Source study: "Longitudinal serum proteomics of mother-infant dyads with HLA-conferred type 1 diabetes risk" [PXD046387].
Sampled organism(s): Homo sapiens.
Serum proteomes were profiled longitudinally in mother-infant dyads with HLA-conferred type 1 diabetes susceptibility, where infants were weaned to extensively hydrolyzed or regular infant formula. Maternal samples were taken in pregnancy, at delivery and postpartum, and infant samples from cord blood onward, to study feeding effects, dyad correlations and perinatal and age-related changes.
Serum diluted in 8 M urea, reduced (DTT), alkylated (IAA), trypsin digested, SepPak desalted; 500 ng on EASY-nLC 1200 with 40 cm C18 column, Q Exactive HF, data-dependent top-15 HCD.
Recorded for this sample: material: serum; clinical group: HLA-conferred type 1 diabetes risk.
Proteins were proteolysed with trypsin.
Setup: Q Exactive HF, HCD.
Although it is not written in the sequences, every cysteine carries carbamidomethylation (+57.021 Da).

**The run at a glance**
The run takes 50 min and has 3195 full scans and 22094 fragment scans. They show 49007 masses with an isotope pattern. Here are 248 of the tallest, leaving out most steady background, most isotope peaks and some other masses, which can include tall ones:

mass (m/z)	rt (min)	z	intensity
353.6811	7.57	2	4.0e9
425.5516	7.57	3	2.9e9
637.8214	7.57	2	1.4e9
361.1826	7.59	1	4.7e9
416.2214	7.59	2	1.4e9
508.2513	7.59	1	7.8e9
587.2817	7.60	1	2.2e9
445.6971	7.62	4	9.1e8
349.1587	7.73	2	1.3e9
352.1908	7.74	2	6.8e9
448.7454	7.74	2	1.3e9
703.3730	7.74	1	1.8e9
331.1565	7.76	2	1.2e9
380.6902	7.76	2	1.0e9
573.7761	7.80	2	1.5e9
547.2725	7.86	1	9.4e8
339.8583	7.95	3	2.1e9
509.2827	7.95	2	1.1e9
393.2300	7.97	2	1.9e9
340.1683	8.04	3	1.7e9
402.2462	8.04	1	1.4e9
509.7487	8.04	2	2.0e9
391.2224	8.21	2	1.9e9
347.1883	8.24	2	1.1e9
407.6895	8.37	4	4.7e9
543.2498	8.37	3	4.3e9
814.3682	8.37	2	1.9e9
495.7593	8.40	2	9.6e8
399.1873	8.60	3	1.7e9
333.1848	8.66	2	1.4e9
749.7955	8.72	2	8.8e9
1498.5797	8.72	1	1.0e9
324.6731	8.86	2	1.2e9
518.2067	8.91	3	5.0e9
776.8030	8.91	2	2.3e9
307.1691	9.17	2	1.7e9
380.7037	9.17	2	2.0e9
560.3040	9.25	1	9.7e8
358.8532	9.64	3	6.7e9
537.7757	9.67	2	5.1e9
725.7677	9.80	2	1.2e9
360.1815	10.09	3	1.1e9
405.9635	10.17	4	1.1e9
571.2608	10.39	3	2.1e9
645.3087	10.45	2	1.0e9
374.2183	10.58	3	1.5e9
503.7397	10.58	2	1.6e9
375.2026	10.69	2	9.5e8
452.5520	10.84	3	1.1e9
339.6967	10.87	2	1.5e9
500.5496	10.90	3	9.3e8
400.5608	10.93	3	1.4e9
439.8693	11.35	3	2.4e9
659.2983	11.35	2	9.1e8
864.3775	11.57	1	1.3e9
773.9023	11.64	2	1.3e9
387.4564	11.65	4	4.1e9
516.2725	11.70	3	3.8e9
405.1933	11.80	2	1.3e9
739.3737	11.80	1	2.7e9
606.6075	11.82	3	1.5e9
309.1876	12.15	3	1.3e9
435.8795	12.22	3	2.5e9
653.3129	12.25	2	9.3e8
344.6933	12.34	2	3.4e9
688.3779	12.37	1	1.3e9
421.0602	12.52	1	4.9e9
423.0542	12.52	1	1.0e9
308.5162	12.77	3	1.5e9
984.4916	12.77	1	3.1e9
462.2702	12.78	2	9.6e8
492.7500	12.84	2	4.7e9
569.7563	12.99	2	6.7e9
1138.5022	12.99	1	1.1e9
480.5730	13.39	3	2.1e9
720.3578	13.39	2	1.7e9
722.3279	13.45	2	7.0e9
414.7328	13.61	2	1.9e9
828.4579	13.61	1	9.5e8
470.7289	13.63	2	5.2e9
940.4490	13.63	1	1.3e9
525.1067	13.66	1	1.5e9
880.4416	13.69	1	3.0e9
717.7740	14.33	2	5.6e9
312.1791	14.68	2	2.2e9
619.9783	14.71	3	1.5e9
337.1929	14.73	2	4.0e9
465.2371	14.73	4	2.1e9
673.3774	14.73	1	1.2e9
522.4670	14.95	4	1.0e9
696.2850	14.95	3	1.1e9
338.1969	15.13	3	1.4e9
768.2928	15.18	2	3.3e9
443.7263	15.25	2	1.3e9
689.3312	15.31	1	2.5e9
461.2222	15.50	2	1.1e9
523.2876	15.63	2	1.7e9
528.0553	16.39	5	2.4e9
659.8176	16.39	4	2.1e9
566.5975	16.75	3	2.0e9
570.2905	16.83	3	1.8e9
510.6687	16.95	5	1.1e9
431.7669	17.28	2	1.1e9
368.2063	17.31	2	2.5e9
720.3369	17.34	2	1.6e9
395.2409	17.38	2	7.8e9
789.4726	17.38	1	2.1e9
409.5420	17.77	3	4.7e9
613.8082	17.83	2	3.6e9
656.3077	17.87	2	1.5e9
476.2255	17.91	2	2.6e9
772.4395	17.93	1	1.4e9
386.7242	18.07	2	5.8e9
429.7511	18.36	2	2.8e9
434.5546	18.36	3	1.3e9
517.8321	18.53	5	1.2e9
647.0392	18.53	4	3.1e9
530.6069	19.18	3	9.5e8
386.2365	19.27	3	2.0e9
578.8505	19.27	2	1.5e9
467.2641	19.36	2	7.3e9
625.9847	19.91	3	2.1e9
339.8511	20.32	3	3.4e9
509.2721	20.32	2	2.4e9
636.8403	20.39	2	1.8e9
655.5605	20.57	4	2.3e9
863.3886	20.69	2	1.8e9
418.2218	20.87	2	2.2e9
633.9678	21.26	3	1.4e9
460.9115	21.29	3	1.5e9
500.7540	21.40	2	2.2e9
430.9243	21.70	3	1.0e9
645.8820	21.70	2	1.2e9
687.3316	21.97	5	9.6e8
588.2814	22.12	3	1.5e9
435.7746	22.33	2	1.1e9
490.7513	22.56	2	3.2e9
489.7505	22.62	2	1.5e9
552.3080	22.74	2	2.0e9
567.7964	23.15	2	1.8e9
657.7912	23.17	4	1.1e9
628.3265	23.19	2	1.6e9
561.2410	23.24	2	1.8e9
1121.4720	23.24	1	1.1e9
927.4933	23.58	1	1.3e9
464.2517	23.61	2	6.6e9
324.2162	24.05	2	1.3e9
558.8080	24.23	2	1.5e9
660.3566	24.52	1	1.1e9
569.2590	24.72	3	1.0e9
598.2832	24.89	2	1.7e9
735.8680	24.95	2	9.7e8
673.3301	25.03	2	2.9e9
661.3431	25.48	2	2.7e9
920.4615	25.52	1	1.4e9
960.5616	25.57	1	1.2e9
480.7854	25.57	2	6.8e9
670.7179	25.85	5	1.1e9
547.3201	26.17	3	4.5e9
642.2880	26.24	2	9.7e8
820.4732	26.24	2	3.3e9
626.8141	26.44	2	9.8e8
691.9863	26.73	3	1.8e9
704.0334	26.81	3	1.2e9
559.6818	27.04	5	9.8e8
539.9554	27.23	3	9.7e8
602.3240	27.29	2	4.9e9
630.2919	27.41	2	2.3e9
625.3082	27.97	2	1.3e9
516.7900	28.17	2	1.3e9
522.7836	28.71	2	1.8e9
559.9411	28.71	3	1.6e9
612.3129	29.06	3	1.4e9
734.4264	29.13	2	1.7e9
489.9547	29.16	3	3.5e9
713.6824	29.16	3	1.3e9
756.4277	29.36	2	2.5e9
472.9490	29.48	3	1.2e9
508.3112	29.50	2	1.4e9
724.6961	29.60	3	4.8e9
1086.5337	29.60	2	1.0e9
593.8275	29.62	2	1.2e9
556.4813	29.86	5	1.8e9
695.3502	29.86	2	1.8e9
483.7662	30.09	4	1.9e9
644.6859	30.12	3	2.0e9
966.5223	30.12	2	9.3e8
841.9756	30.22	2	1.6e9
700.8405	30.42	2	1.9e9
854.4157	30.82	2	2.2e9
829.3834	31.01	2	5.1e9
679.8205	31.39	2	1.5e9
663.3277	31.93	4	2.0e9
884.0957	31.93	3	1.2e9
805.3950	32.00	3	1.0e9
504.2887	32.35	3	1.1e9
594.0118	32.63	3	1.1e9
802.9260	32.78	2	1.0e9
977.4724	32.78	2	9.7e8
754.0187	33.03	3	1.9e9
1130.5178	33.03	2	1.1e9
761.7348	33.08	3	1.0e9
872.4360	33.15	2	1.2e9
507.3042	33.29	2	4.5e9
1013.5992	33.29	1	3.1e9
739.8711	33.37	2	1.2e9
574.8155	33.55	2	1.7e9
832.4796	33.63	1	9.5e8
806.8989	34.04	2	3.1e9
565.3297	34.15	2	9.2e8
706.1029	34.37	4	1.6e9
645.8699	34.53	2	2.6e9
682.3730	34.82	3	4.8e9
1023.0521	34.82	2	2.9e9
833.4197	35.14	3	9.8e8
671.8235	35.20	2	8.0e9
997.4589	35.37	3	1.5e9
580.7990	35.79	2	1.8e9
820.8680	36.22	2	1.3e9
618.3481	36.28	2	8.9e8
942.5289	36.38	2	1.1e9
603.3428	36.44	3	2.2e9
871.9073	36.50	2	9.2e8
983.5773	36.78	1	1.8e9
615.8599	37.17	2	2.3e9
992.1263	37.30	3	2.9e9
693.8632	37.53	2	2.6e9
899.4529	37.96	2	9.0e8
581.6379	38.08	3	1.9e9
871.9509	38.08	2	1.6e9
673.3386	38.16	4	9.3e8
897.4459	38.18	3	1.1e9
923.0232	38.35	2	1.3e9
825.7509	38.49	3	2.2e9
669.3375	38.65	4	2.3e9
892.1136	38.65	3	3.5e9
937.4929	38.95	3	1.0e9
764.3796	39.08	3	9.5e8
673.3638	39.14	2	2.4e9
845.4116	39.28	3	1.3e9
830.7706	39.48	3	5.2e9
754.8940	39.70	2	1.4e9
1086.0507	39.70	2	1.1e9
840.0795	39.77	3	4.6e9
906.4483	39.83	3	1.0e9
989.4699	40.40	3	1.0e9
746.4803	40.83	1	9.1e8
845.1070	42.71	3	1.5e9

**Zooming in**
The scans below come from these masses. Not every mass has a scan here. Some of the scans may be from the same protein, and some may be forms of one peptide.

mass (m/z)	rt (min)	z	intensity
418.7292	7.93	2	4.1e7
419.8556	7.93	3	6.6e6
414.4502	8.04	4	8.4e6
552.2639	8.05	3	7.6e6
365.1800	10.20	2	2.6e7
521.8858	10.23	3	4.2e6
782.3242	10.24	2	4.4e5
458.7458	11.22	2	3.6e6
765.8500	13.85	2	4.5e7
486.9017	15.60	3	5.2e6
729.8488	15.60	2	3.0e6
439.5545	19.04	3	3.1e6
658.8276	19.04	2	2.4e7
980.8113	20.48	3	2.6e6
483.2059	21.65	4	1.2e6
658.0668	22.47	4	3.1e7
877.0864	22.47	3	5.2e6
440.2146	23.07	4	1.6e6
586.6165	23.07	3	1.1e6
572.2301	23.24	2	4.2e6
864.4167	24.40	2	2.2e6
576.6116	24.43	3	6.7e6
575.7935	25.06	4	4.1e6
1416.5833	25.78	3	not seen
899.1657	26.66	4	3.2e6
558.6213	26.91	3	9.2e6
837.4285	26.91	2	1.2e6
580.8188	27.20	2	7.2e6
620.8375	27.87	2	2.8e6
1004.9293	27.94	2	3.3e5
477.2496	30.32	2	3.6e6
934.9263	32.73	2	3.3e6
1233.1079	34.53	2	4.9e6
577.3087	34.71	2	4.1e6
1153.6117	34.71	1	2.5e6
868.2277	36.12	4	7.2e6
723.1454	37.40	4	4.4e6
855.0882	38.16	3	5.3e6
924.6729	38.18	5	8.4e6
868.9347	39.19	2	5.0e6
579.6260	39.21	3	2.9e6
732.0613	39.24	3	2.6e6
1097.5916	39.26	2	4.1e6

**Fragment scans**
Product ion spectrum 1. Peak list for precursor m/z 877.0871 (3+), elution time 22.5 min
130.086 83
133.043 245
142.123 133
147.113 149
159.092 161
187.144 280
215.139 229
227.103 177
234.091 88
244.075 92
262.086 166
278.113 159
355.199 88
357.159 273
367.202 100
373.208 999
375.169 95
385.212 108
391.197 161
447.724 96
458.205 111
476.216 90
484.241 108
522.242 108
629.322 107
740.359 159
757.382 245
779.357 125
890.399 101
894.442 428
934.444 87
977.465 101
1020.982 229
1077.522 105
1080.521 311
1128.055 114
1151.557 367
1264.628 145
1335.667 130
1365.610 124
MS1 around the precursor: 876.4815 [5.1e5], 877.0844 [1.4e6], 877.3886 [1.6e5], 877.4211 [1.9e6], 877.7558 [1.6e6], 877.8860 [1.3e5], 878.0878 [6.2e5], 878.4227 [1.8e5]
Proposed sequence: LTCTLSSGHSSYAIAWHQQQPEK [99%]
Ions assigned:
147.113 → y1+
373.208 → y3+
629.322 → y5+
757.382 → y6+
894.442 → y7+
447.724 → y7++
1080.521 → y8+
1151.557 → y9+
977.465 → y17++
1020.982 → y18++
1077.522 → y19++
1128.055 → y20++
215.139 → b2+
375.169 → b3+
476.216 → b4+
1365.610 → b13+
130.086 → y1-NH3+
355.199 → y3-H2O+
484.241 → y4-NH3+
740.359 → y6-NH3+
357.159 → b3-H2O+
458.205 → b4-H2O+
187.144 → a2+
227.103 → int. PE
234.091 → int. TC-CO
244.075 → int. TC-H2O
262.086 → int. TC
522.242 → int. HQQQ
133.043 → imm C(cam)
159.092 → imm W

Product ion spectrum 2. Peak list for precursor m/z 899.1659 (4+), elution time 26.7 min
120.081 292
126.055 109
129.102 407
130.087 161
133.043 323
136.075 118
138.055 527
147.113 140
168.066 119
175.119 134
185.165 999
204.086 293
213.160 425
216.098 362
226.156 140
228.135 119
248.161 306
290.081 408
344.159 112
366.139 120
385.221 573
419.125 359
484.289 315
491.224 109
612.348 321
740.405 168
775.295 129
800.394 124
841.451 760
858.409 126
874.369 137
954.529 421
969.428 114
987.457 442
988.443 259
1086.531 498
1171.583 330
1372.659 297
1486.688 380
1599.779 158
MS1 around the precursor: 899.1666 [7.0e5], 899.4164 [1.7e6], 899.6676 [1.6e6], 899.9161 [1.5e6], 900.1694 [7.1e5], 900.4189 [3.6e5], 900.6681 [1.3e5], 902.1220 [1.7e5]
Proposed sequence: VLNCDKQEVCEEFSQQLNSNGCITQQVHTK [99%]
Ions assigned:
147.113 → y1+
248.161 → y2+
385.221 → y3+
484.289 → y4+
612.348 → y5+
740.405 → y6+
841.451 → y7+
954.529 → y8+
1171.583 → y10+
1372.659 → y12+
1486.688 → y13+
1599.779 → y14+
800.394 → y14++
213.160 → b2+
858.409 → b7+
987.457 → b8+
1086.531 → b9+
129.102 → y1-H2O+
130.087 → y1-NH3+
969.428 → b8-H2O+
185.165 → a2+
216.098 → int. SQ
228.135 → int. LN
290.081 → int. CE
344.159 → int. SQQ
419.125 → int. CEE
491.224 → int. FSQQ
120.081 → imm F
133.043 → imm C(cam)

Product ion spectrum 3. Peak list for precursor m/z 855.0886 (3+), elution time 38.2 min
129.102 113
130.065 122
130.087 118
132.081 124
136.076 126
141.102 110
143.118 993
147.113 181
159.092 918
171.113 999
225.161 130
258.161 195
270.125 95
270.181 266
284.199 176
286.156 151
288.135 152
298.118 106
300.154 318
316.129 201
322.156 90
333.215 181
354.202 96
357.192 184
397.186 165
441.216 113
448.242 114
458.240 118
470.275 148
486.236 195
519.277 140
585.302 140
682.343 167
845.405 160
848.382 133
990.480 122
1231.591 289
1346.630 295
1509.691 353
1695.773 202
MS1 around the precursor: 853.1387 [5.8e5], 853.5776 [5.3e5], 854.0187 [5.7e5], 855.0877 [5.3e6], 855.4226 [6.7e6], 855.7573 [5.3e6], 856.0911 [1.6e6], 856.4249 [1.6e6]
Proposed sequence: GLEWVAVIWYDGSNKYYADSVK [99%]
Ions assigned:
147.113 → y1+
333.215 → y3+
448.242 → y4+
519.277 → y5+
682.343 → y6+
845.405 → y7+
1231.591 → y11+
1346.630 → y12+
1509.691 → y13+
1695.773 → y14+
848.382 → y14++
171.113 → b2+
300.154 → b3+
486.236 → b4+
585.302 → b5+
129.102 → y1-H2O+
130.087 → y1-NH3+
143.118 → a2+
458.240 → a4+
258.161 → int. WV-CO
270.181 → int. VAV
284.199 → int. AVI
286.156 → int. WV
288.135 → int. EW-CO
298.118 → int. EW-H2O
316.129 → int. EW
357.192 → int. WVA
470.275 → int. AVIW
136.076 → imm Y
159.092 → imm W

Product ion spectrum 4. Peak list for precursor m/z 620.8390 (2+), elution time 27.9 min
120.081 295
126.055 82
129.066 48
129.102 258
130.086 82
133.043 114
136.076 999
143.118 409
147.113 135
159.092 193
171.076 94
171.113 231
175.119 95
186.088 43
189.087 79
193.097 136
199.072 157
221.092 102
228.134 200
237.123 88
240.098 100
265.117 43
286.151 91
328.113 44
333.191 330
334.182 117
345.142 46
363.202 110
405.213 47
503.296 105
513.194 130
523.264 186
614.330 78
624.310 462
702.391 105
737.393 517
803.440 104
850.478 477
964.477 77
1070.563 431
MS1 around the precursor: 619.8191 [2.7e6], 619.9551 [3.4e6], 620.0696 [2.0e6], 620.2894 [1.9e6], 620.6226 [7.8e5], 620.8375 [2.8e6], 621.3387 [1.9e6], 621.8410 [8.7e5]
Proposed sequence: AVGYLITGYQR [99%]
Ions assigned:
175.119 → y1+
523.264 → y4+
624.310 → y5+
737.393 → y6+
850.478 → y7+
1070.563 → y9+
171.113 → b2+
228.134 → b3+
286.151 → y2-NH3+
143.118 → a2+
193.097 → int. GY-CO
221.092 → int. GY
136.076 → imm Y

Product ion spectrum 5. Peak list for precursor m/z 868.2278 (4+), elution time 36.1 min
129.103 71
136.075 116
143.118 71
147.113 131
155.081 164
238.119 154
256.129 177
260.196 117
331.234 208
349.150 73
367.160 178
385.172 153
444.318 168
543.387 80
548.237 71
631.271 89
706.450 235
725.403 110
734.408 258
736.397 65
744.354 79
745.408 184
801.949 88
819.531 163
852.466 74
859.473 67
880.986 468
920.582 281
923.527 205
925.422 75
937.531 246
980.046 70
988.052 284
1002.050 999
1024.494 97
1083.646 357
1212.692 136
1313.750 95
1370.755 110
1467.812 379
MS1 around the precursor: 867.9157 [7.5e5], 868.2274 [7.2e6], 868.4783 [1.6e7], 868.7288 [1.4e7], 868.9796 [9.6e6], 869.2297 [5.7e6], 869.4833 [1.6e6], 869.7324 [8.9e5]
Proposed sequence: EVVPRPRPGVTEATITGLEPGTEYTIYVIALK [99%]
Ions assigned:
147.113 → y1+
260.196 → y2+
331.234 → y3+
444.318 → y4+
543.387 → y5+
706.450 → y6+
819.531 → y7+
920.582 → y8+
1083.646 → y9+
1212.692 → y10+
1370.755 → y12+
1467.812 → y13+
734.408 → y13++
745.408 → b14++
801.949 → b15++
880.986 → b17++
937.531 → b18++
1002.050 → b19++
129.103 → y1-H2O+
725.403 → y13-H2O++
155.081 → int. PG
238.119 → int. PGT-H2O
256.129 → int. PGT
385.172 → int. EPGT
548.237 → int. PGTEY
136.075 → imm Y

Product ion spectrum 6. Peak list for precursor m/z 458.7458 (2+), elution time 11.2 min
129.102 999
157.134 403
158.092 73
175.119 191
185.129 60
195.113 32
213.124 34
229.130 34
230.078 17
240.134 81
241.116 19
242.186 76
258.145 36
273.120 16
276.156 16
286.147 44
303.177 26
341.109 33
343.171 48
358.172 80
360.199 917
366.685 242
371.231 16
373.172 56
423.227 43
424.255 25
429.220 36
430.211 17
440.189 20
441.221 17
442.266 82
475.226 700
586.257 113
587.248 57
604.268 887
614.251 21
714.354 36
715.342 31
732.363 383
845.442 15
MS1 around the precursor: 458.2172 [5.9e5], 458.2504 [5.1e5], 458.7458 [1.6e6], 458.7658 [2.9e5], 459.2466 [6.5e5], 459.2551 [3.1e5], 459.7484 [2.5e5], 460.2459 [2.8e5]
Proposed sequence: AIKEQDGR [65%]; AIKEDQGR [30%]
Two adjacent residues could be the other way round.
Ions assigned, assuming the first:
175.119 → y1+
475.226 → y4+
604.268 → y5+
732.363 → y6+
366.685 → y6++
845.442 → y7+
423.227 → y7++
185.129 → b2+
442.266 → b4+
158.092 → y1-NH3+
586.257 → y5-H2O+
587.248 → y5-NH3+
714.354 → y6-H2O+
715.342 → y6-NH3+
358.172 → y6-NH3++
424.255 → b4-H2O+
213.124 → b4-NH3++
157.134 → a2+
240.134 → int. KE-H2O
242.186 → int. IK
258.145 → int. KE
371.231 → int. IKE

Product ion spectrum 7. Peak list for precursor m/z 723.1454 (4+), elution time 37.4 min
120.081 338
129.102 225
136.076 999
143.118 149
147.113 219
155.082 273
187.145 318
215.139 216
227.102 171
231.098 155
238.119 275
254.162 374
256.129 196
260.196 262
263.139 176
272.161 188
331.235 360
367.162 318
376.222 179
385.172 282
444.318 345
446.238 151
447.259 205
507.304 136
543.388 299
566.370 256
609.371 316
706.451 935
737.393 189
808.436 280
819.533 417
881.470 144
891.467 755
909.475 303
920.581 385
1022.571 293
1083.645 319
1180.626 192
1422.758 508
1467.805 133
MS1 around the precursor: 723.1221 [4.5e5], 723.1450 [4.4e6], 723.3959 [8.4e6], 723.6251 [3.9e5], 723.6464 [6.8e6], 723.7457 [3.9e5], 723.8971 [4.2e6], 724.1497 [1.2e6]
Against scan 5, the neutral mass is about 580.33 Da lighter. Shared peaks include scan 5's y3+, y4+, y5+, y6+, y7+, y8+, y9+ and y13+.
Proposed sequence: PRPGVTEATITGLEPGTEYTIYVIALK [99%]
Ions assigned:
147.113 → y1+
260.196 → y2+
331.235 → y3+
444.318 → y4+
543.388 → y5+
706.451 → y6+
819.533 → y7+
920.581 → y8+
1083.645 → y9+
1467.805 → y13+
254.162 → b2+
507.304 → b5+
737.393 → b7+
808.436 → b8+
909.475 → b9+
1022.571 → b10+
1180.626 → b12+
1422.758 → b14+
129.102 → y1-H2O+
891.467 → b9-H2O+
446.238 → b9-H2O++
155.082 → int. PG
187.145 → int. TI-CO
215.139 → int. TI
227.102 → int. EP
231.098 → int. TE
238.119 → int. PGT-H2O
256.129 → int. PGT
263.139 → int. YV
272.161 → int. ITG
376.222 → int. IYV
385.172 → int. EPGT
447.259 → int. YVIA
136.076 → imm Y

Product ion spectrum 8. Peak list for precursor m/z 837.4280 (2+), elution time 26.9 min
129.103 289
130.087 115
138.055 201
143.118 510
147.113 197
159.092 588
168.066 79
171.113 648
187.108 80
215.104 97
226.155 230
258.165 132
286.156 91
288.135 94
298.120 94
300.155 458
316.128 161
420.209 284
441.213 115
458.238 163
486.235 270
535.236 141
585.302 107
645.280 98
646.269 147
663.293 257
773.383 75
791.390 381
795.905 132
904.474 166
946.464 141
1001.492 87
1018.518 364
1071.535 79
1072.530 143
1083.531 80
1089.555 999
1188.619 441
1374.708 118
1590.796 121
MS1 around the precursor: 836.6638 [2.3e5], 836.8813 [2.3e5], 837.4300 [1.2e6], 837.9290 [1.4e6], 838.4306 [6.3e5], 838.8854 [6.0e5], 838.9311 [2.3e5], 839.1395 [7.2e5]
Proposed sequence: GLEWVANIKQDGSEK [99%]
Ions assigned:
147.113 → y1+
420.209 → y4+
535.236 → y5+
663.293 → y6+
791.390 → y7+
904.474 → y8+
1018.518 → y9+
1089.555 → y10+
1188.619 → y11+
1374.708 → y12+
171.113 → b2+
300.155 → b3+
486.235 → b4+
585.302 → b5+
129.103 → y1-H2O+
130.087 → y1-NH3+
645.280 → y6-H2O+
646.269 → y6-NH3+
773.383 → y7-H2O+
1001.492 → y9-NH3+
1071.535 → y10-H2O+
1072.530 → y10-NH3+
143.118 → a2+
458.238 → a4+
286.156 → int. WV
288.135 → int. EW-CO
298.120 → int. EW-H2O
316.128 → int. EW
159.092 → imm W

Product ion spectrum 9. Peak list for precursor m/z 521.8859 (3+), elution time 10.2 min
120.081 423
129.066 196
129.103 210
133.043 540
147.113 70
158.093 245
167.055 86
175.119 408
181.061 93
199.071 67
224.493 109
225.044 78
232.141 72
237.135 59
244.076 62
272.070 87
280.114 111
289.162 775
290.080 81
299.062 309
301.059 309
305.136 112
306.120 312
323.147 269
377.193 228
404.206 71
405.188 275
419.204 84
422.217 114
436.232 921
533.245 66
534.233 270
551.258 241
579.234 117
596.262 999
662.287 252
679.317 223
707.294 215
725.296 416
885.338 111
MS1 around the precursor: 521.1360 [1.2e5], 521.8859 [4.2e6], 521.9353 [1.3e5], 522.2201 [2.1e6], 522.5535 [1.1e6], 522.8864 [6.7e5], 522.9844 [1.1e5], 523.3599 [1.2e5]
Proposed sequence: QGHVEQCECFGGR [99%]
Ions assigned:
175.119 → y1+
232.141 → y2+
289.162 → y3+
436.232 → y4+
596.262 → y5+
885.338 → y7+
323.147 → b3+
422.217 → b4+
551.258 → b5+
679.317 → b6+
419.204 → y4-NH3+
579.234 → y5-NH3+
707.294 → y6-H2O+
305.136 → b3-H2O+
306.120 → b3-NH3+
404.206 → b4-H2O+
405.188 → b4-NH3+
533.245 → b5-H2O+
534.233 → b5-NH3+
662.287 → b6-NH3+
158.093 → a2+
237.135 → int. HV
272.070 → int. CE-H2O
290.080 → int. CE
120.081 → imm F
133.043 → imm C(cam)

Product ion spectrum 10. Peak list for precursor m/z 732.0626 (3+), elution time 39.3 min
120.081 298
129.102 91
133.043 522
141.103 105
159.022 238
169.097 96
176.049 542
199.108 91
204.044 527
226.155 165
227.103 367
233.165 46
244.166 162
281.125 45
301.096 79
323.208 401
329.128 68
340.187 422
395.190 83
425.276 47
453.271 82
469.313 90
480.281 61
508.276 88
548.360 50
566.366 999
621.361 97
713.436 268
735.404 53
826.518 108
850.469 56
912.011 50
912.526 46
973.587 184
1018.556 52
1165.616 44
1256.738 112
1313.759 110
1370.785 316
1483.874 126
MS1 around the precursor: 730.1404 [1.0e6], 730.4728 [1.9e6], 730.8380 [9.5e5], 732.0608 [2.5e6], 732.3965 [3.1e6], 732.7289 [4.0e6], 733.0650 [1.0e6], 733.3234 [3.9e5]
Proposed sequence: [Carbamyl]-CPAPELLGGPSVFLFPPKPK [90%]
Ions assigned:
244.166 → y2+
469.313 → y4+
566.366 → y5+
713.436 → y6+
826.518 → y7+
973.587 → y8+
1256.738 → y11+
1313.759 → y12+
1370.785 → y13+
1483.874 → y14+
204.044 → b1+
301.096 → b2+
129.102 → y1-H2O+
226.155 → y2-H2O+
176.049 → a1+
141.103 → int. PA-CO
169.097 → int. PA
199.108 → int. PE-CO
227.103 → int. PE
323.208 → int. PPK
340.187 → int. PEL
395.190 → int. PAPE
453.271 → int. PELL
508.276 → int. PAPEL
621.361 → int. PAPELL
120.081 → imm F
133.043 → imm C(cam)

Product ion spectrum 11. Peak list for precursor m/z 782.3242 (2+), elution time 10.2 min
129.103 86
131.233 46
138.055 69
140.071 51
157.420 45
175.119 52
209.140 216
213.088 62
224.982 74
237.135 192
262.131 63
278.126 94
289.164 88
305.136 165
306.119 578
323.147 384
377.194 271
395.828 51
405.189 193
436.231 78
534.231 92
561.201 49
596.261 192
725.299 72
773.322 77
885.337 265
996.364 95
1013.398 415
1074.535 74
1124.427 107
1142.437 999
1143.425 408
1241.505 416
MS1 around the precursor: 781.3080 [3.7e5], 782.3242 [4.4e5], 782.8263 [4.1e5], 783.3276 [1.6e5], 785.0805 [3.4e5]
The same neutral mass as scan 9, in a different charge state and at about the same time. Shared peaks include scan 9's b3+, y1+, y3+, y4+, y5+ and y7+.
Proposed sequence: QGHVEQCECFGGR [99%]
Ions assigned:
175.119 → y1+
289.164 → y3+
436.231 → y4+
596.261 → y5+
725.299 → y6+
885.337 → y7+
1013.398 → y8+
1142.437 → y9+
1241.505 → y10+
323.147 → b3+
996.364 → y8-NH3+
1124.427 → y9-H2O+
305.136 → b3-H2O+
306.119 → b3-NH3+
405.189 → b4-NH3+
534.231 → b5-NH3+
773.322 → prec-H2O++
209.140 → int. HV-CO
237.135 → int. HV

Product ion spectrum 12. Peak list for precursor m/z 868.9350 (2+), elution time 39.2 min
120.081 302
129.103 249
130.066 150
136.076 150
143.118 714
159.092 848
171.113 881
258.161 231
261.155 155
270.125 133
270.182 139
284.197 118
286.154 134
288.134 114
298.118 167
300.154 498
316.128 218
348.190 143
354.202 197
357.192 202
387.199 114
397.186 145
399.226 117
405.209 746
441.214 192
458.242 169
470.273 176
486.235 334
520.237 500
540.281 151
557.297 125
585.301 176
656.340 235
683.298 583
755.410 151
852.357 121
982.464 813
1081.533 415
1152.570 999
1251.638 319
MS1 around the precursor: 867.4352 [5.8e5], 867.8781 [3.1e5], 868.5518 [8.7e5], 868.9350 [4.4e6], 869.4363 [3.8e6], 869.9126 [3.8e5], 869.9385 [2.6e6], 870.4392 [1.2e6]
Compared with scan 3, the neutral mass is about 826.39 Da lighter. The peaks in common include that scan's b2+, b3+, b4+ and b5+. Shifted by that mass: scan 3's y11+ to 405.209 (y4+ here), y12+ to 520.237 (y5+ here), y13+ to 683.298 (y6+ here).
Proposed sequence: GLEWVAVIWYDGSNK [99%]
Ions assigned:
261.155 → y2+
348.190 → y3+
405.209 → y4+
520.237 → y5+
683.298 → y6+
982.464 → y8+
1081.533 → y9+
1152.570 → y10+
1251.638 → y11+
171.113 → b2+
300.154 → b3+
486.235 → b4+
585.301 → b5+
656.340 → b6+
755.410 → b7+
129.103 → y1-H2O+
387.199 → y4-H2O+
852.357 → y7-NH3+
143.118 → a2+
458.242 → a4+
258.161 → int. WV-CO
270.182 → int. VAV
284.197 → int. AVI
286.154 → int. WV
288.134 → int. EW-CO
298.118 → int. EW-H2O
316.128 → int. EW
357.192 → int. WVA
470.273 → int. AVIW
136.076 → imm Y
159.092 → imm W

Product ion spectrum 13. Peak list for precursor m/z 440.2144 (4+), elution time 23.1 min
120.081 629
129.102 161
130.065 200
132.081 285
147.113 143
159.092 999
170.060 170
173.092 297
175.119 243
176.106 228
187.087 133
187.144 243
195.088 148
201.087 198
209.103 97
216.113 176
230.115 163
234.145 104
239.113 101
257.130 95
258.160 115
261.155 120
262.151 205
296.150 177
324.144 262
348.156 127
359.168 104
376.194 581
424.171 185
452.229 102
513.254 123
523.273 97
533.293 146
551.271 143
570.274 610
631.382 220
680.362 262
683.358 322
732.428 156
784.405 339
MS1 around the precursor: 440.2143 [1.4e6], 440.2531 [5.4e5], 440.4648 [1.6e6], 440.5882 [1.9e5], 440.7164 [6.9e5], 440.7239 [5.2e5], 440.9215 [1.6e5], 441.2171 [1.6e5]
Proposed sequence: [Carbamyl]-GWHWVGAHTLGHNSR [85%]
Ions assigned:
175.119 → y1+
262.151 → y2+
376.194 → y3+
513.254 → y4+
257.130 → y4++
570.274 → y5+
683.358 → y6+
784.405 → y7+
424.171 → b3+
359.168 → b9+++
452.229 → y8-H2O++
195.088 → int. GH
209.103 → int. AH
239.113 → int. HT
296.150 → int. WH-CO
324.144 → int. WH
159.092 → imm W

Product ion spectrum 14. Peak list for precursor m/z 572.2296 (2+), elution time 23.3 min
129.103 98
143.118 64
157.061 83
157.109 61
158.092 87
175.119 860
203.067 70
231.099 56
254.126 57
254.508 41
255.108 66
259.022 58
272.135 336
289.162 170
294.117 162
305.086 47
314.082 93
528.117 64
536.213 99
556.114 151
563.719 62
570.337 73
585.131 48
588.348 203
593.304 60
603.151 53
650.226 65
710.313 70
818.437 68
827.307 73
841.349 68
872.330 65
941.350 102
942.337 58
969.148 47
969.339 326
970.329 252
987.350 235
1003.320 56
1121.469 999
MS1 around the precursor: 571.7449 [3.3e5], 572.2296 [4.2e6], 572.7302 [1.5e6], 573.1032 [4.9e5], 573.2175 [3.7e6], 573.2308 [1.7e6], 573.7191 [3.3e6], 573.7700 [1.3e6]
Proposed sequence: unidentified

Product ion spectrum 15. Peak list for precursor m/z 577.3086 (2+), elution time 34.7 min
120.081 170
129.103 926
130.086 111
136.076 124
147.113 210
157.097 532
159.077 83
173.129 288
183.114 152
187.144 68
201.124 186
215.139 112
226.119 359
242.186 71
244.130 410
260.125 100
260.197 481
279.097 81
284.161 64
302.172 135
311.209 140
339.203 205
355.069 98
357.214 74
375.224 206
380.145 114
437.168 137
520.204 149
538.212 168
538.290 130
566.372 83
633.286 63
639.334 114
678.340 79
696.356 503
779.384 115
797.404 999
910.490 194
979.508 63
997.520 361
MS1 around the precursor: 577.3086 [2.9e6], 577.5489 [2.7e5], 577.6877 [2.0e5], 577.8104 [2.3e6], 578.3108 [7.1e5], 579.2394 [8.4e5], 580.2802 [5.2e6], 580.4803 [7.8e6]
Proposed sequence: KDITKEEYK [95%]
Ions assigned:
147.113 → y1+
696.356 → y5+
797.404 → y6+
910.490 → y7+
244.130 → b2+
357.214 → b3+
129.103 → y1-H2O+
130.086 → y1-NH3+
678.340 → y5-H2O+
226.119 → b2-H2O+
339.203 → b3-H2O+
136.076 → imm Y

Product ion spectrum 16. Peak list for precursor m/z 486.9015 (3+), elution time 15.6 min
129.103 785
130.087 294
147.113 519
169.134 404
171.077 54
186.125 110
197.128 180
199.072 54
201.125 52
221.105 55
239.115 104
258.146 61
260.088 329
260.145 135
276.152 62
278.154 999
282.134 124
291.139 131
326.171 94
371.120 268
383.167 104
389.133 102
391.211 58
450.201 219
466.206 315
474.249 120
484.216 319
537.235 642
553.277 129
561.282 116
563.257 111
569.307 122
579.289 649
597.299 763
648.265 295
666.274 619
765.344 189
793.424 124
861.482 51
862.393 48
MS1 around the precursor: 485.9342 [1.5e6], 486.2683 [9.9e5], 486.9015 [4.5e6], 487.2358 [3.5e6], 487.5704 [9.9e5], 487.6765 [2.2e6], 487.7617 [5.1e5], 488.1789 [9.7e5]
Proposed sequence: SGTHTLPVESGDMK [99%]
Ions assigned:
147.113 → y1+
278.154 → y2+
450.201 → y4+
537.235 → y5+
666.274 → y6+
765.344 → y7+
862.393 → y8+
383.167 → b4+
484.216 → b5+
597.299 → b6+
793.424 → b8+
129.103 → y1-H2O+
130.087 → y1-NH3+
260.145 → y2-H2O+
648.265 → y6-H2O+
466.206 → b5-H2O+
579.289 → b6-H2O+
569.307 → a6+
169.134 → int. PV-CO
197.128 → int. PV
221.105 → int. TH-H2O
239.115 → int. TH
260.088 → int. SGD
326.171 → int. PVE
389.133 → int. ESGD

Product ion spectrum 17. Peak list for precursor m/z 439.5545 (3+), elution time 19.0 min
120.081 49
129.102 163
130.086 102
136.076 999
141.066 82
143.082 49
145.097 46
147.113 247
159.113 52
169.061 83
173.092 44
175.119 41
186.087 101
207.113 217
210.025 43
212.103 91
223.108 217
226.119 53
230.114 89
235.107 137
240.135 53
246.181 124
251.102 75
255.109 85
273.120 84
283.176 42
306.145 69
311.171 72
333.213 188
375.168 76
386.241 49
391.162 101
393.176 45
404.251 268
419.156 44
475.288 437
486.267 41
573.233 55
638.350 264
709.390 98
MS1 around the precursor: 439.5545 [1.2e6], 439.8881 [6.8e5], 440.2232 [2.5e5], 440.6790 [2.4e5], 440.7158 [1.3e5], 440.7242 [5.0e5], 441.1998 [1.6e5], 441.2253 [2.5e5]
Proposed sequence: ANSYATAYAASVK [99%]
Ions assigned:
147.113 → y1+
246.181 → y2+
333.213 → y3+
404.251 → y4+
475.288 → y5+
638.350 → y6+
709.390 → y7+
186.087 → b2+
273.120 → b3+
129.102 → y1-H2O+
130.086 → y1-NH3+
386.241 → y4-H2O+
169.061 → b2-NH3+
255.109 → b3-H2O+
419.156 → b4-NH3+
143.082 → int. AA
145.097 → int. AT-CO
173.092 → int. AT
207.113 → int. YA-CO
212.103 → int. AAS-H2O
223.108 → int. SY-CO
230.114 → int. AAS
235.107 → int. YA
251.102 → int. SY
306.145 → int. AYA
393.176 → int. YAAS
136.076 → imm Y

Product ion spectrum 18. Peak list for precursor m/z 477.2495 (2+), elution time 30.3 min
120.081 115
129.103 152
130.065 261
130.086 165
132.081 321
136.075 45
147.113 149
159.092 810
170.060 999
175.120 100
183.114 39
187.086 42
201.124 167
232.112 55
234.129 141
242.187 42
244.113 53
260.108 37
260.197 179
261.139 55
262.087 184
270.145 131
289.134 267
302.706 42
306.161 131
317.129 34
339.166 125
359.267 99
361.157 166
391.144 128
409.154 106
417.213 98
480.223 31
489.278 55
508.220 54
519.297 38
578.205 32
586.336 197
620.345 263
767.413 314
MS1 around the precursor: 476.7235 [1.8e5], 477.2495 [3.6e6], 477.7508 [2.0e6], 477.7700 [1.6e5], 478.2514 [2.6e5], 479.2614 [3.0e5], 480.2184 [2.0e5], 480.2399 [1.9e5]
Proposed sequence: WFTCVLK [99%]
Ions assigned:
147.113 → y1+
260.197 → y2+
359.267 → y3+
519.297 → y4+
620.345 → y5+
767.413 → y6+
129.103 → y1-H2O+
130.086 → y1-NH3+
242.187 → y2-H2O+
306.161 → a2+
361.157 → int. TCV
391.144 → int. FTC-H2O
409.154 → int. FTC
508.220 → int. FTCV
120.081 → imm F
159.092 → imm W

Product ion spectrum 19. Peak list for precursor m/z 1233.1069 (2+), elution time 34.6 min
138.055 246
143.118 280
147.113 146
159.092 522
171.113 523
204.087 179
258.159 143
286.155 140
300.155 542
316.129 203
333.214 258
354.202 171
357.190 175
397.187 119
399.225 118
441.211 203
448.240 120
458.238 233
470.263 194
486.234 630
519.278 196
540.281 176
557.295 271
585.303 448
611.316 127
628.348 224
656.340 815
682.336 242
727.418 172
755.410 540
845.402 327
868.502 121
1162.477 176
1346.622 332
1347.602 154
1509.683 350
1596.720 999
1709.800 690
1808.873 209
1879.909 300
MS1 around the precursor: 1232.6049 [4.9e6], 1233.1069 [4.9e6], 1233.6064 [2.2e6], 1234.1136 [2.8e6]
Proposed sequence: GLEWVAVISYDGSNKYYADSVK isolated at M+1 [99%]
Ions assigned:
147.113 → y1+
333.214 → y3+
448.240 → y4+
519.278 → y5+
682.336 → y6+
845.402 → y7+
1346.622 → y12+
1509.683 → y13+
1596.720 → y14+
1709.800 → y15+
1808.873 → y16+
1879.909 → y17+
171.113 → b2+
300.155 → b3+
486.234 → b4+
585.303 → b5+
656.340 → b6+
755.410 → b7+
143.118 → a2+
458.238 → a4+
628.348 → a6+
727.418 → a7+
258.159 → int. WV-CO
286.155 → int. WV
316.129 → int. EW
357.190 → int. WVA
159.092 → imm W

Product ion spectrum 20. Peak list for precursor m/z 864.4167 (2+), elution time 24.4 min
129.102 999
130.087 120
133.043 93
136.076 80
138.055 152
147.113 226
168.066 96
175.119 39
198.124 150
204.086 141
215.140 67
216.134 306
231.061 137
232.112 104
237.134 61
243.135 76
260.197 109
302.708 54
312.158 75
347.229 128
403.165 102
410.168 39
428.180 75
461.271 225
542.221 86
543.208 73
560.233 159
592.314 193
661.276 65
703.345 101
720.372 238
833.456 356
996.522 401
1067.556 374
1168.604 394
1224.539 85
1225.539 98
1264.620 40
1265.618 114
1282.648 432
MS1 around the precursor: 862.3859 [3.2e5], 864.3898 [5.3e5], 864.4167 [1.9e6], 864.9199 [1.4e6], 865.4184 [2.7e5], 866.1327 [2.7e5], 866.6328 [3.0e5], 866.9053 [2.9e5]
Proposed sequence: DDSKNTAYLQMNSLK [99%]
Ions assigned:
147.113 → y1+
260.197 → y2+
347.229 → y3+
461.271 → y4+
592.314 → y5+
720.372 → y6+
833.456 → y7+
996.522 → y8+
1067.556 → y9+
1168.604 → y10+
1282.648 → y11+
231.061 → b2+
560.233 → b5+
661.276 → b6+
129.102 → y1-H2O+
130.087 → y1-NH3+
703.345 → y6-NH3+
1265.618 → y11-NH3+
428.180 → b4-H2O+
542.221 → b5-H2O+
543.208 → b5-NH3+
198.124 → int. SK-H2O
216.134 → int. SK
136.076 → imm Y

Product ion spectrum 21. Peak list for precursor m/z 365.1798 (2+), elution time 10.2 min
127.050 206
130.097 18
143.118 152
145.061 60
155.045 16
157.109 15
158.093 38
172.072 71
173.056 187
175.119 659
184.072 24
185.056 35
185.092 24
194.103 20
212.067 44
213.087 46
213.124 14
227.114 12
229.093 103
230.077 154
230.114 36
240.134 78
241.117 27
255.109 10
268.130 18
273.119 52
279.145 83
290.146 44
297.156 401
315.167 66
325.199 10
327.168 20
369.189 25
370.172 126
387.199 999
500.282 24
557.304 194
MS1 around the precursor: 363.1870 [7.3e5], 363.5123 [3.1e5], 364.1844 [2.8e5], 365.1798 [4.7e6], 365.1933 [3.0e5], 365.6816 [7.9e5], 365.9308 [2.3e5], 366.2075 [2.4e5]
Proposed sequence: GDGIPDR [99%]
Ions assigned:
175.119 → y1+
290.146 → y2+
387.199 → y3+
500.282 → y4+
557.304 → y5+
173.056 → b2+
230.077 → b3+
157.109 → y1-H2O+
158.093 → y1-NH3+
273.119 → y2-NH3+
369.189 → y3-H2O+
370.172 → y3-NH3+
155.045 → b2-H2O+
212.067 → b3-H2O+
145.061 → a2+
185.092 → int. PD-CO
213.087 → int. PD

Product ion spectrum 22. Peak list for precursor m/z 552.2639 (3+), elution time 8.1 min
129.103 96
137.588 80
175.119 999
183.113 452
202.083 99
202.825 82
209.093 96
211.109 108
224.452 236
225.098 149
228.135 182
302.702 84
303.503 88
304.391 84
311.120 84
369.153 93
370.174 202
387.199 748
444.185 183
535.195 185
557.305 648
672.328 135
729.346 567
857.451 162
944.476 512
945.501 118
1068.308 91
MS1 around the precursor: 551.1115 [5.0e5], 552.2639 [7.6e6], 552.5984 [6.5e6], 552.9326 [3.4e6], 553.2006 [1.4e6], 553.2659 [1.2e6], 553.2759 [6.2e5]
Against scan 21, this peptide measures about 925.42 Da heavier. The peaks in common include scan 21's y1+, y3+ and y5+.
Proposed sequence: LNSDGSHSKGDGIPDR [99%]
Ions assigned:
175.119 → y1+
387.199 → y3+
557.305 → y5+
672.328 → y6+
729.346 → y7+
857.451 → y8+
944.476 → y9+
228.135 → b2+
370.174 → y3-NH3+
211.109 → b2-NH3+
202.083 → int. NS
225.098 → int. SH
369.153 → int. GSHS

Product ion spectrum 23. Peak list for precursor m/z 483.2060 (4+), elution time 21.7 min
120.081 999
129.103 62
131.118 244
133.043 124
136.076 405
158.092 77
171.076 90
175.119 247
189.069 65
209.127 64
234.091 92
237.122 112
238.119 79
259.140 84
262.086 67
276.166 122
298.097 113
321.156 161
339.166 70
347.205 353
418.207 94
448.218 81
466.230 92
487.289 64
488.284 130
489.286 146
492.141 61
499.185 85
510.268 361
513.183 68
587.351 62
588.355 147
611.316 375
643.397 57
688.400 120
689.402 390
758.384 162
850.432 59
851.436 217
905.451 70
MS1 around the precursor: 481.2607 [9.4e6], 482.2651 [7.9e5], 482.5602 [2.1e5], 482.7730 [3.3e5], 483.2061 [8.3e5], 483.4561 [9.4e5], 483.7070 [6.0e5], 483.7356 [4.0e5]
Proposed sequence: CTDDVHCHFFTYATR [99%]
Ions assigned:
175.119 → y1+
276.166 → y2+
347.205 → y3+
510.268 → y4+
611.316 → y5+
758.384 → y6+
905.451 → y7+
262.086 → b2+
492.141 → b4+
513.183 → b8++
158.092 → y1-NH3+
259.140 → y2-NH3+
133.043 → a1+
234.091 → a2+
298.097 → int. HC
120.081 → imm F
136.076 → imm Y

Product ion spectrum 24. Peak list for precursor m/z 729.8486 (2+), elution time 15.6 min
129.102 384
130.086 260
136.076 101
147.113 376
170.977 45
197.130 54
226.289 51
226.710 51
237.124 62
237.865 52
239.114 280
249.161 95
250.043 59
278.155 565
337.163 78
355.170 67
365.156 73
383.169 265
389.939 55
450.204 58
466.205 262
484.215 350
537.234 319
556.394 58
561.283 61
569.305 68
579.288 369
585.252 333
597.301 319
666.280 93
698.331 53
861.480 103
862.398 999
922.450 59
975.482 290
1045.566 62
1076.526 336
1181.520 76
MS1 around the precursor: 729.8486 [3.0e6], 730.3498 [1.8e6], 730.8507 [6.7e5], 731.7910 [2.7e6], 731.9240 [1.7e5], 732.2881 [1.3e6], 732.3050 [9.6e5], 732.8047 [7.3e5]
Same neutral mass as scan 16, in a different charge state and at about the same time. The peaks in common include scan 16's b5+, b6+, y1+, y2+, y4+, y5+, y6+ and y8+.
Proposed sequence: SGTHTLPVESGDMK [99%]
Ions assigned:
147.113 → y1+
278.155 → y2+
450.204 → y4+
537.234 → y5+
666.280 → y6+
862.398 → y8+
975.482 → y9+
1076.526 → y10+
383.169 → b4+
484.215 → b5+
597.301 → b6+
922.450 → b9+
129.102 → y1-H2O+
130.086 → y1-NH3+
365.156 → b4-H2O+
466.205 → b5-H2O+
579.288 → b6-H2O+
569.305 → a6+
197.130 → int. PV
239.114 → int. TH
585.252 → int. PVESGD

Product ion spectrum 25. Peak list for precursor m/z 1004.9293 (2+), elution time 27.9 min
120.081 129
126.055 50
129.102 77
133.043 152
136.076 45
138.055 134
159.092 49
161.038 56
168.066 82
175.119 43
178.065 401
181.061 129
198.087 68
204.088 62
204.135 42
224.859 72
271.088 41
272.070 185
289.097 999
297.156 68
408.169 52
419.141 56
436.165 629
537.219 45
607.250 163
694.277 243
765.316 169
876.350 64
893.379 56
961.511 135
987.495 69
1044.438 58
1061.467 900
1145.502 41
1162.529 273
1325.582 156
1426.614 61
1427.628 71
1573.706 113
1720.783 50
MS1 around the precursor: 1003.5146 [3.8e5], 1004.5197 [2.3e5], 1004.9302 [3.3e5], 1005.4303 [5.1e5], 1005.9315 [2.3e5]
Proposed sequence: CQFFTYTPAQASCNEGK [99%]
Ions assigned:
204.135 → y2+
607.250 → y5+
694.277 → y6+
765.316 → y7+
893.379 → y8+
1061.467 → y10+
1162.529 → y11+
1325.582 → y12+
1426.614 → y13+
1573.706 → y14+
1720.783 → y15+
289.097 → b2+
436.165 → b3+
129.102 → y1-H2O+
876.350 → y8-NH3+
1044.438 → y10-NH3+
1145.502 → y11-NH3+
271.088 → b2-H2O+
272.070 → b2-NH3+
419.141 → b3-NH3+
133.043 → a1+
408.169 → a3+
297.156 → int. PAQ
120.081 → imm F
136.076 → imm Y
1427.628 → y13+ isotope

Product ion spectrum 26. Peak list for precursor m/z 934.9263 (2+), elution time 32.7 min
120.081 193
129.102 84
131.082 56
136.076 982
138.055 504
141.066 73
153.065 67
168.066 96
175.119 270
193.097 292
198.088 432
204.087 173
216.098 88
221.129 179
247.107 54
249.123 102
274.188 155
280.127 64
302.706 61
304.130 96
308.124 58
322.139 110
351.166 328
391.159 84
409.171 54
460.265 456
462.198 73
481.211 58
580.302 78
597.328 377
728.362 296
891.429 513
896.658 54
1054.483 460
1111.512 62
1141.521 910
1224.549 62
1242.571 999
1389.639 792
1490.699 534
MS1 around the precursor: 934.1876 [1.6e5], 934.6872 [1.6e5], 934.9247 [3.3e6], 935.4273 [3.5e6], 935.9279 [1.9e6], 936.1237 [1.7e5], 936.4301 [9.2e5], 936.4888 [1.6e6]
Proposed sequence: ASGYTFTSYYMHWVR [99%]
Ions assigned:
175.119 → y1+
274.188 → y2+
460.265 → y3+
597.328 → y4+
728.362 → y5+
891.429 → y6+
1054.483 → y7+
1141.521 → y8+
1242.571 → y9+
1389.639 → y10+
1490.699 → y11+
216.098 → b3+
580.302 → y4-NH3+
1224.549 → y9-H2O+
141.066 → b2-H2O+
198.088 → b3-H2O+
462.198 → b5-H2O+
131.082 → a2+
221.129 → int. TF-CO
249.123 → int. TF
304.130 → int. GYT-H2O
308.124 → int. SGY
322.139 → int. GYT
409.171 → int. SGYT
120.081 → imm F
136.076 → imm Y

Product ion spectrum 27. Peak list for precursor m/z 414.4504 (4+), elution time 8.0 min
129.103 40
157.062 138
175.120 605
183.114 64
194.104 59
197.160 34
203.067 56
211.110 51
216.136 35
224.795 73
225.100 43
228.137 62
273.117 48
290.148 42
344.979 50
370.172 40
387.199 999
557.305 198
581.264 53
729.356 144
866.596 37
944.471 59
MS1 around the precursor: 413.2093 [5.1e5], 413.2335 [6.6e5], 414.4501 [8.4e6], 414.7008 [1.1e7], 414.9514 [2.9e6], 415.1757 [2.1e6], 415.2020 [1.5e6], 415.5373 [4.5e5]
The same neutral mass as scan 22, at another charge and at about the same time. The peaks in common include scan 22's b2+, y1+, y3+, y5+, y7+ and y9+.
Proposed sequence: LNSDGSHSKGDGIPDR [90%]
Ions assigned:
175.120 → y1+
290.148 → y2+
387.199 → y3+
194.104 → y3++
557.305 → y5+
729.356 → y7+
944.471 → y9+
228.137 → b2+
273.117 → y2-NH3+
370.172 → y3-NH3+
211.110 → b2-NH3+
203.067 → int. SD
216.136 → int. SK
225.100 → int. SH

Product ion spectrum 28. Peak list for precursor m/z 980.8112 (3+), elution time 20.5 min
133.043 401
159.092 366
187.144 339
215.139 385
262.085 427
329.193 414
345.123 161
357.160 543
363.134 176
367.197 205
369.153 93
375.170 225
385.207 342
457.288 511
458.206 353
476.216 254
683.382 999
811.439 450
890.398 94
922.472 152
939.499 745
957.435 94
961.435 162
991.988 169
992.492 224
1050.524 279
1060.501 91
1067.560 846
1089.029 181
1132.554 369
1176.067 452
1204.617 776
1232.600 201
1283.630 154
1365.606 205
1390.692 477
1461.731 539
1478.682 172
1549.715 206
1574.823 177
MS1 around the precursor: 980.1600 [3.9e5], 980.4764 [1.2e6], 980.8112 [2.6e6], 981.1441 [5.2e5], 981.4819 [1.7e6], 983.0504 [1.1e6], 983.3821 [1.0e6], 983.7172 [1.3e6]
Proposed sequence: LTCTLSSGHSSYAIAWHQQQPEKGPR isolated at M+1 [99%]
Ions assigned:
329.193 → y3+
457.288 → y4+
683.382 → y6+
811.439 → y7+
939.499 → y8+
1067.560 → y9+
1204.617 → y10+
1390.692 → y11+
1461.731 → y12+
1574.823 → y13+
991.988 → y17++
1089.029 → y19++
1132.554 → y20++
1176.067 → y21++
1232.600 → y22++
215.139 → b2+
375.170 → b3+
476.216 → b4+
957.435 → b9+
1365.606 → b13+
1478.682 → b14+
1549.715 → b15+
922.472 → y8-NH3+
1050.524 → y9-NH3+
357.160 → b3-H2O+
458.206 → b4-H2O+
187.144 → a2+
262.085 → int. TC
345.123 → int. TCT-H2O
363.134 → int. TCT
369.153 → int. SSGH
133.043 → imm C(cam)
159.092 → imm W
992.492 → y17++ isotope

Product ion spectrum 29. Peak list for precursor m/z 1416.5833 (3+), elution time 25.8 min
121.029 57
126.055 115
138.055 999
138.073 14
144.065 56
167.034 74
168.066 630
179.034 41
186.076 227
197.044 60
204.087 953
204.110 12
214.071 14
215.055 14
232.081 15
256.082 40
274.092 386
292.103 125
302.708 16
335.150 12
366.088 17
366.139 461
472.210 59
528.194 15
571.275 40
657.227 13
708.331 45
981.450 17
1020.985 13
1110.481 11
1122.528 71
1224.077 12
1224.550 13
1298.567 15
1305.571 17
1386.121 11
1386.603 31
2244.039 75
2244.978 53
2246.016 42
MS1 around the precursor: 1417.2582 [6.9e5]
Proposed sequence: LSDLSIN[Glycan:HexNAc4Hex5NeuAc2]STECLHVHCR isolated at M+2 [90%]
Ions assigned:
335.150 → y2+
472.210 → y3+
571.275 → y4+
708.331 → y5+
981.450 → y7+
1110.481 → y8+
1298.567 → y10+
138.055 → ox HexNAc fragment
144.065 → ox HexNAc fragment
168.066 → ox HexNAc-2H2O
186.076 → ox HexNAc-H2O
204.087 → ox HexNAc
274.092 → ox NeuAc-H2O
292.103 → ox NeuAc
366.139 → ox HexHexNAc
528.194 → ox Hex2HexNAc
657.227 → ox HexHexNAcNeuAc
1020.985 → Y0++
1122.528 → Y1++
1224.077 → Y2++
1386.121 → Y4++
2244.039 → Y1+

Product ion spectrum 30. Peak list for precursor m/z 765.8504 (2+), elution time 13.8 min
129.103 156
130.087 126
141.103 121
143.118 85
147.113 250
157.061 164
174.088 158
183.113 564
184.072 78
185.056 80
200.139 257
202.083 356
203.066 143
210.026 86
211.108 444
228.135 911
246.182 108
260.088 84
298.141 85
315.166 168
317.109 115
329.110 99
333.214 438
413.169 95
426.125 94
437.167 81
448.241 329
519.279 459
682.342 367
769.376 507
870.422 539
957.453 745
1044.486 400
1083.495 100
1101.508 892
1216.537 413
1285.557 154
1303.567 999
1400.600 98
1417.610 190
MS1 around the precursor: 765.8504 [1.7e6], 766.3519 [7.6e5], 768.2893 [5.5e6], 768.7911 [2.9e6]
Proposed sequence: INSDGSSTSYADSVK [99%]
Ions assigned:
147.113 → y1+
246.182 → y2+
333.214 → y3+
448.241 → y4+
519.279 → y5+
682.342 → y6+
769.376 → y7+
870.422 → y8+
957.453 → y9+
1044.486 → y10+
1101.508 → y11+
1216.537 → y12+
1303.567 → y13+
1417.610 → y14+
228.135 → b2+
315.166 → b3+
129.103 → y1-H2O+
130.087 → y1-NH3+
1083.495 → y11-H2O+
1285.557 → y13-H2O+
211.108 → b2-NH3+
298.141 → b3-NH3+
413.169 → b4-NH3+
200.139 → a2+
174.088 → int. NS-CO
184.072 → int. NS-H2O
185.056 → int. SD-H2O
202.083 → int. NS
203.066 → int. SD
260.088 → int. SDG
317.109 → int. NSD
437.167 → int. SYAD

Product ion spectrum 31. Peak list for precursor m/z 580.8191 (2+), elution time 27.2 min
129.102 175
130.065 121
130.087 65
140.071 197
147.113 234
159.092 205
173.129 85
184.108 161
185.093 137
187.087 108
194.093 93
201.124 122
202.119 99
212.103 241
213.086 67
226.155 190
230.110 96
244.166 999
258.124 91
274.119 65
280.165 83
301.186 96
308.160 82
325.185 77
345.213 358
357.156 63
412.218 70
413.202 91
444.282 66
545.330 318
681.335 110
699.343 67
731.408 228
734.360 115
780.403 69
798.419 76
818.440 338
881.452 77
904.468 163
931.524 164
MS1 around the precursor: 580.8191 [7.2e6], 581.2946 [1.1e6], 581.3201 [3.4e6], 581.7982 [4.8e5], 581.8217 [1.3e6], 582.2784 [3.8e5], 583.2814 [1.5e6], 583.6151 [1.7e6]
Proposed sequence: QTLSWTVTPK [99%]
Ions assigned:
147.113 → y1+
244.166 → y2+
345.213 → y3+
444.282 → y4+
545.330 → y5+
731.408 → y6+
818.440 → y7+
931.524 → y8+
129.102 → y1-H2O+
130.087 → y1-NH3+
226.155 → y2-H2O+
212.103 → b2-H2O+
213.086 → b2-NH3+
325.185 → b3-H2O+
412.218 → b4-H2O+
413.202 → b4-NH3+
699.343 → b6-H2O+
798.419 → b7-H2O+
202.119 → a2+
173.129 → int. LS-CO
201.124 → int. LS
274.119 → int. SW
159.092 → imm W

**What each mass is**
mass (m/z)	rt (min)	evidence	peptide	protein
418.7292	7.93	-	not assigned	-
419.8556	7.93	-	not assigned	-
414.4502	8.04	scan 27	LNSDGSHSKGDGIPDR	IGLV4-69
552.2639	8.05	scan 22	LNSDGSHSKGDGIPDR	IGLV4-69
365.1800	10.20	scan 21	GDGIPDR	IGLV4-69 (or a close relative)
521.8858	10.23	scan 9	QGHVEQCECFGGR	HGFAC
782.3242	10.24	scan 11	QGHVEQCECFGGR	HGFAC
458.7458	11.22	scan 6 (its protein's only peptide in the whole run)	AIKEQDGR (uncertain)	DFFB, if the peptide is right (rests on one peptide)
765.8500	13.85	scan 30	INSDGSSTSYADSVK	IGHV3-74
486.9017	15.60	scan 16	SGTHTLPVESGDMK	PZP
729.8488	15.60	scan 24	SGTHTLPVESGDMK	PZP
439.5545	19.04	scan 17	ANSYATAYAASVK	IGHV3-73
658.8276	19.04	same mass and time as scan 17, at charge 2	ANSYATAYAASVK	IGHV3-73
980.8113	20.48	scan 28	LTCTLSSGHSSYAIAWHQQQPEKGPR isolated at M+1	IGLV4-69
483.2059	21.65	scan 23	CTDDVHCHFFTYATR	F11
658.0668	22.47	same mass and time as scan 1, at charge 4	LTCTLSSGHSSYAIAWHQQQPEK	IGLV4-69
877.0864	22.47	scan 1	LTCTLSSGHSSYAIAWHQQQPEK	IGLV4-69
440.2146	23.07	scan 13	[Carbamyl]-GWHWVGAHTLGHNSR	PGLYRP2
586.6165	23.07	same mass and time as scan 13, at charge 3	[Carbamyl]-GWHWVGAHTLGHNSR	PGLYRP2
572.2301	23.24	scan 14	not assigned	-
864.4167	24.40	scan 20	DDSKNTAYLQMNSLK	IGHV3-73
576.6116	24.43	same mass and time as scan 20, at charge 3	DDSKNTAYLQMNSLK	IGHV3-73
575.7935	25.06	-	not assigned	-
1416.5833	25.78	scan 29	LSDLSIN[Glycan:HexNAc4Hex5NeuAc2]STECLHVHCR isolated at M+2	CFI
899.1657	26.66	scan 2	VLNCDKQEVCEEFSQQLNSNGCITQQVHTK	PZP
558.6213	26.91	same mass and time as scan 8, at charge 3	GLEWVANIKQDGSEK	IGHV3-7
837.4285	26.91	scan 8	GLEWVANIKQDGSEK	IGHV3-7
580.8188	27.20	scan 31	QTLSWTVTPK	PZP
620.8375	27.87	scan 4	AVGYLITGYQR	PZP
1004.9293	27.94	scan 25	CQFFTYTPAQASCNEGK	F11
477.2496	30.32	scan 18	WFTCVLK	F11
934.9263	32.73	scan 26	ASGYTFTSYYMHWVR	IGHV1-46
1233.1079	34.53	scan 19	GLEWVAVISYDGSNKYYADSVK isolated at M+1	IGHV3-30-5 (or a close relative)
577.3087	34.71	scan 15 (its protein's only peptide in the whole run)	KDITKEEYK	SCAF1 (or a close relative) (rests on one peptide)
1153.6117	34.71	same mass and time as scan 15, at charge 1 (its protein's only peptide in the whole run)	KDITKEEYK	SCAF1 (or a close relative) (rests on one peptide)
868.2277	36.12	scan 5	EVVPRPRPGVTEATITGLEPGTEYTIYVIALK	FN1
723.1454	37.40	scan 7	PRPGVTEATITGLEPGTEYTIYVIALK	FN1
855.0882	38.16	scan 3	GLEWVAVIWYDGSNKYYADSVK	IGHV3-33
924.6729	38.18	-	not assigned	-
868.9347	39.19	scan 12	GLEWVAVIWYDGSNK	IGHV3-33
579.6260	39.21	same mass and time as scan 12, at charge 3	GLEWVAVIWYDGSNK	IGHV3-33
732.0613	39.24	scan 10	[Carbamyl]-CPAPELLGGPSVFLFPPKPK	Immunoglobulin gamma-1 heavy chain (P0DOX5) (or a close relative)
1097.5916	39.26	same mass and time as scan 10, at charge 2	[Carbamyl]-CPAPELLGGPSVFLFPPKPK	Immunoglobulin gamma-1 heavy chain (P0DOX5) (or a close relative)

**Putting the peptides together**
- Scans 1, 21, 22, 27 and 28: 4 peptides of Immunoglobulin lambda variable 4-69 (IGLV4-69, A0A075B6H9). These scans cover residues 40-65 and 70-85 of its 119 residues. 1 of the peptides could also come from a close relative.
- Scans 2, 4, 16, 24 and 31: 4 peptides of Pregnancy zone protein (PZP, P20742). These scans cover residues 274-303, 504-517, 860-869 and 1010-1020 of its 1482 residues.
- Scans 3 and 12: 2 peptides of Immunoglobulin heavy variable 3-33 (IGHV3-33, P01772). These scans cover residues 63-84 of its 117 residues.
- Scans 5 and 7: 2 peptides of Fibronectin (FN1, P02751). These scans cover residues 2037-2068 of its 2477 residues.
- Scans 17 and 20: 2 peptides of Immunoglobulin heavy variable 3-73 (IGHV3-73, A0A0B4J1V6). These scans cover residues 74-86 and 94-108 of its 119 residues.
- Scans 18, 23 and 25: 3 peptides of Coagulation factor XI (F11, P03951). These scans cover residues 73-79, 140-154 and 327-343 of its 625 residues.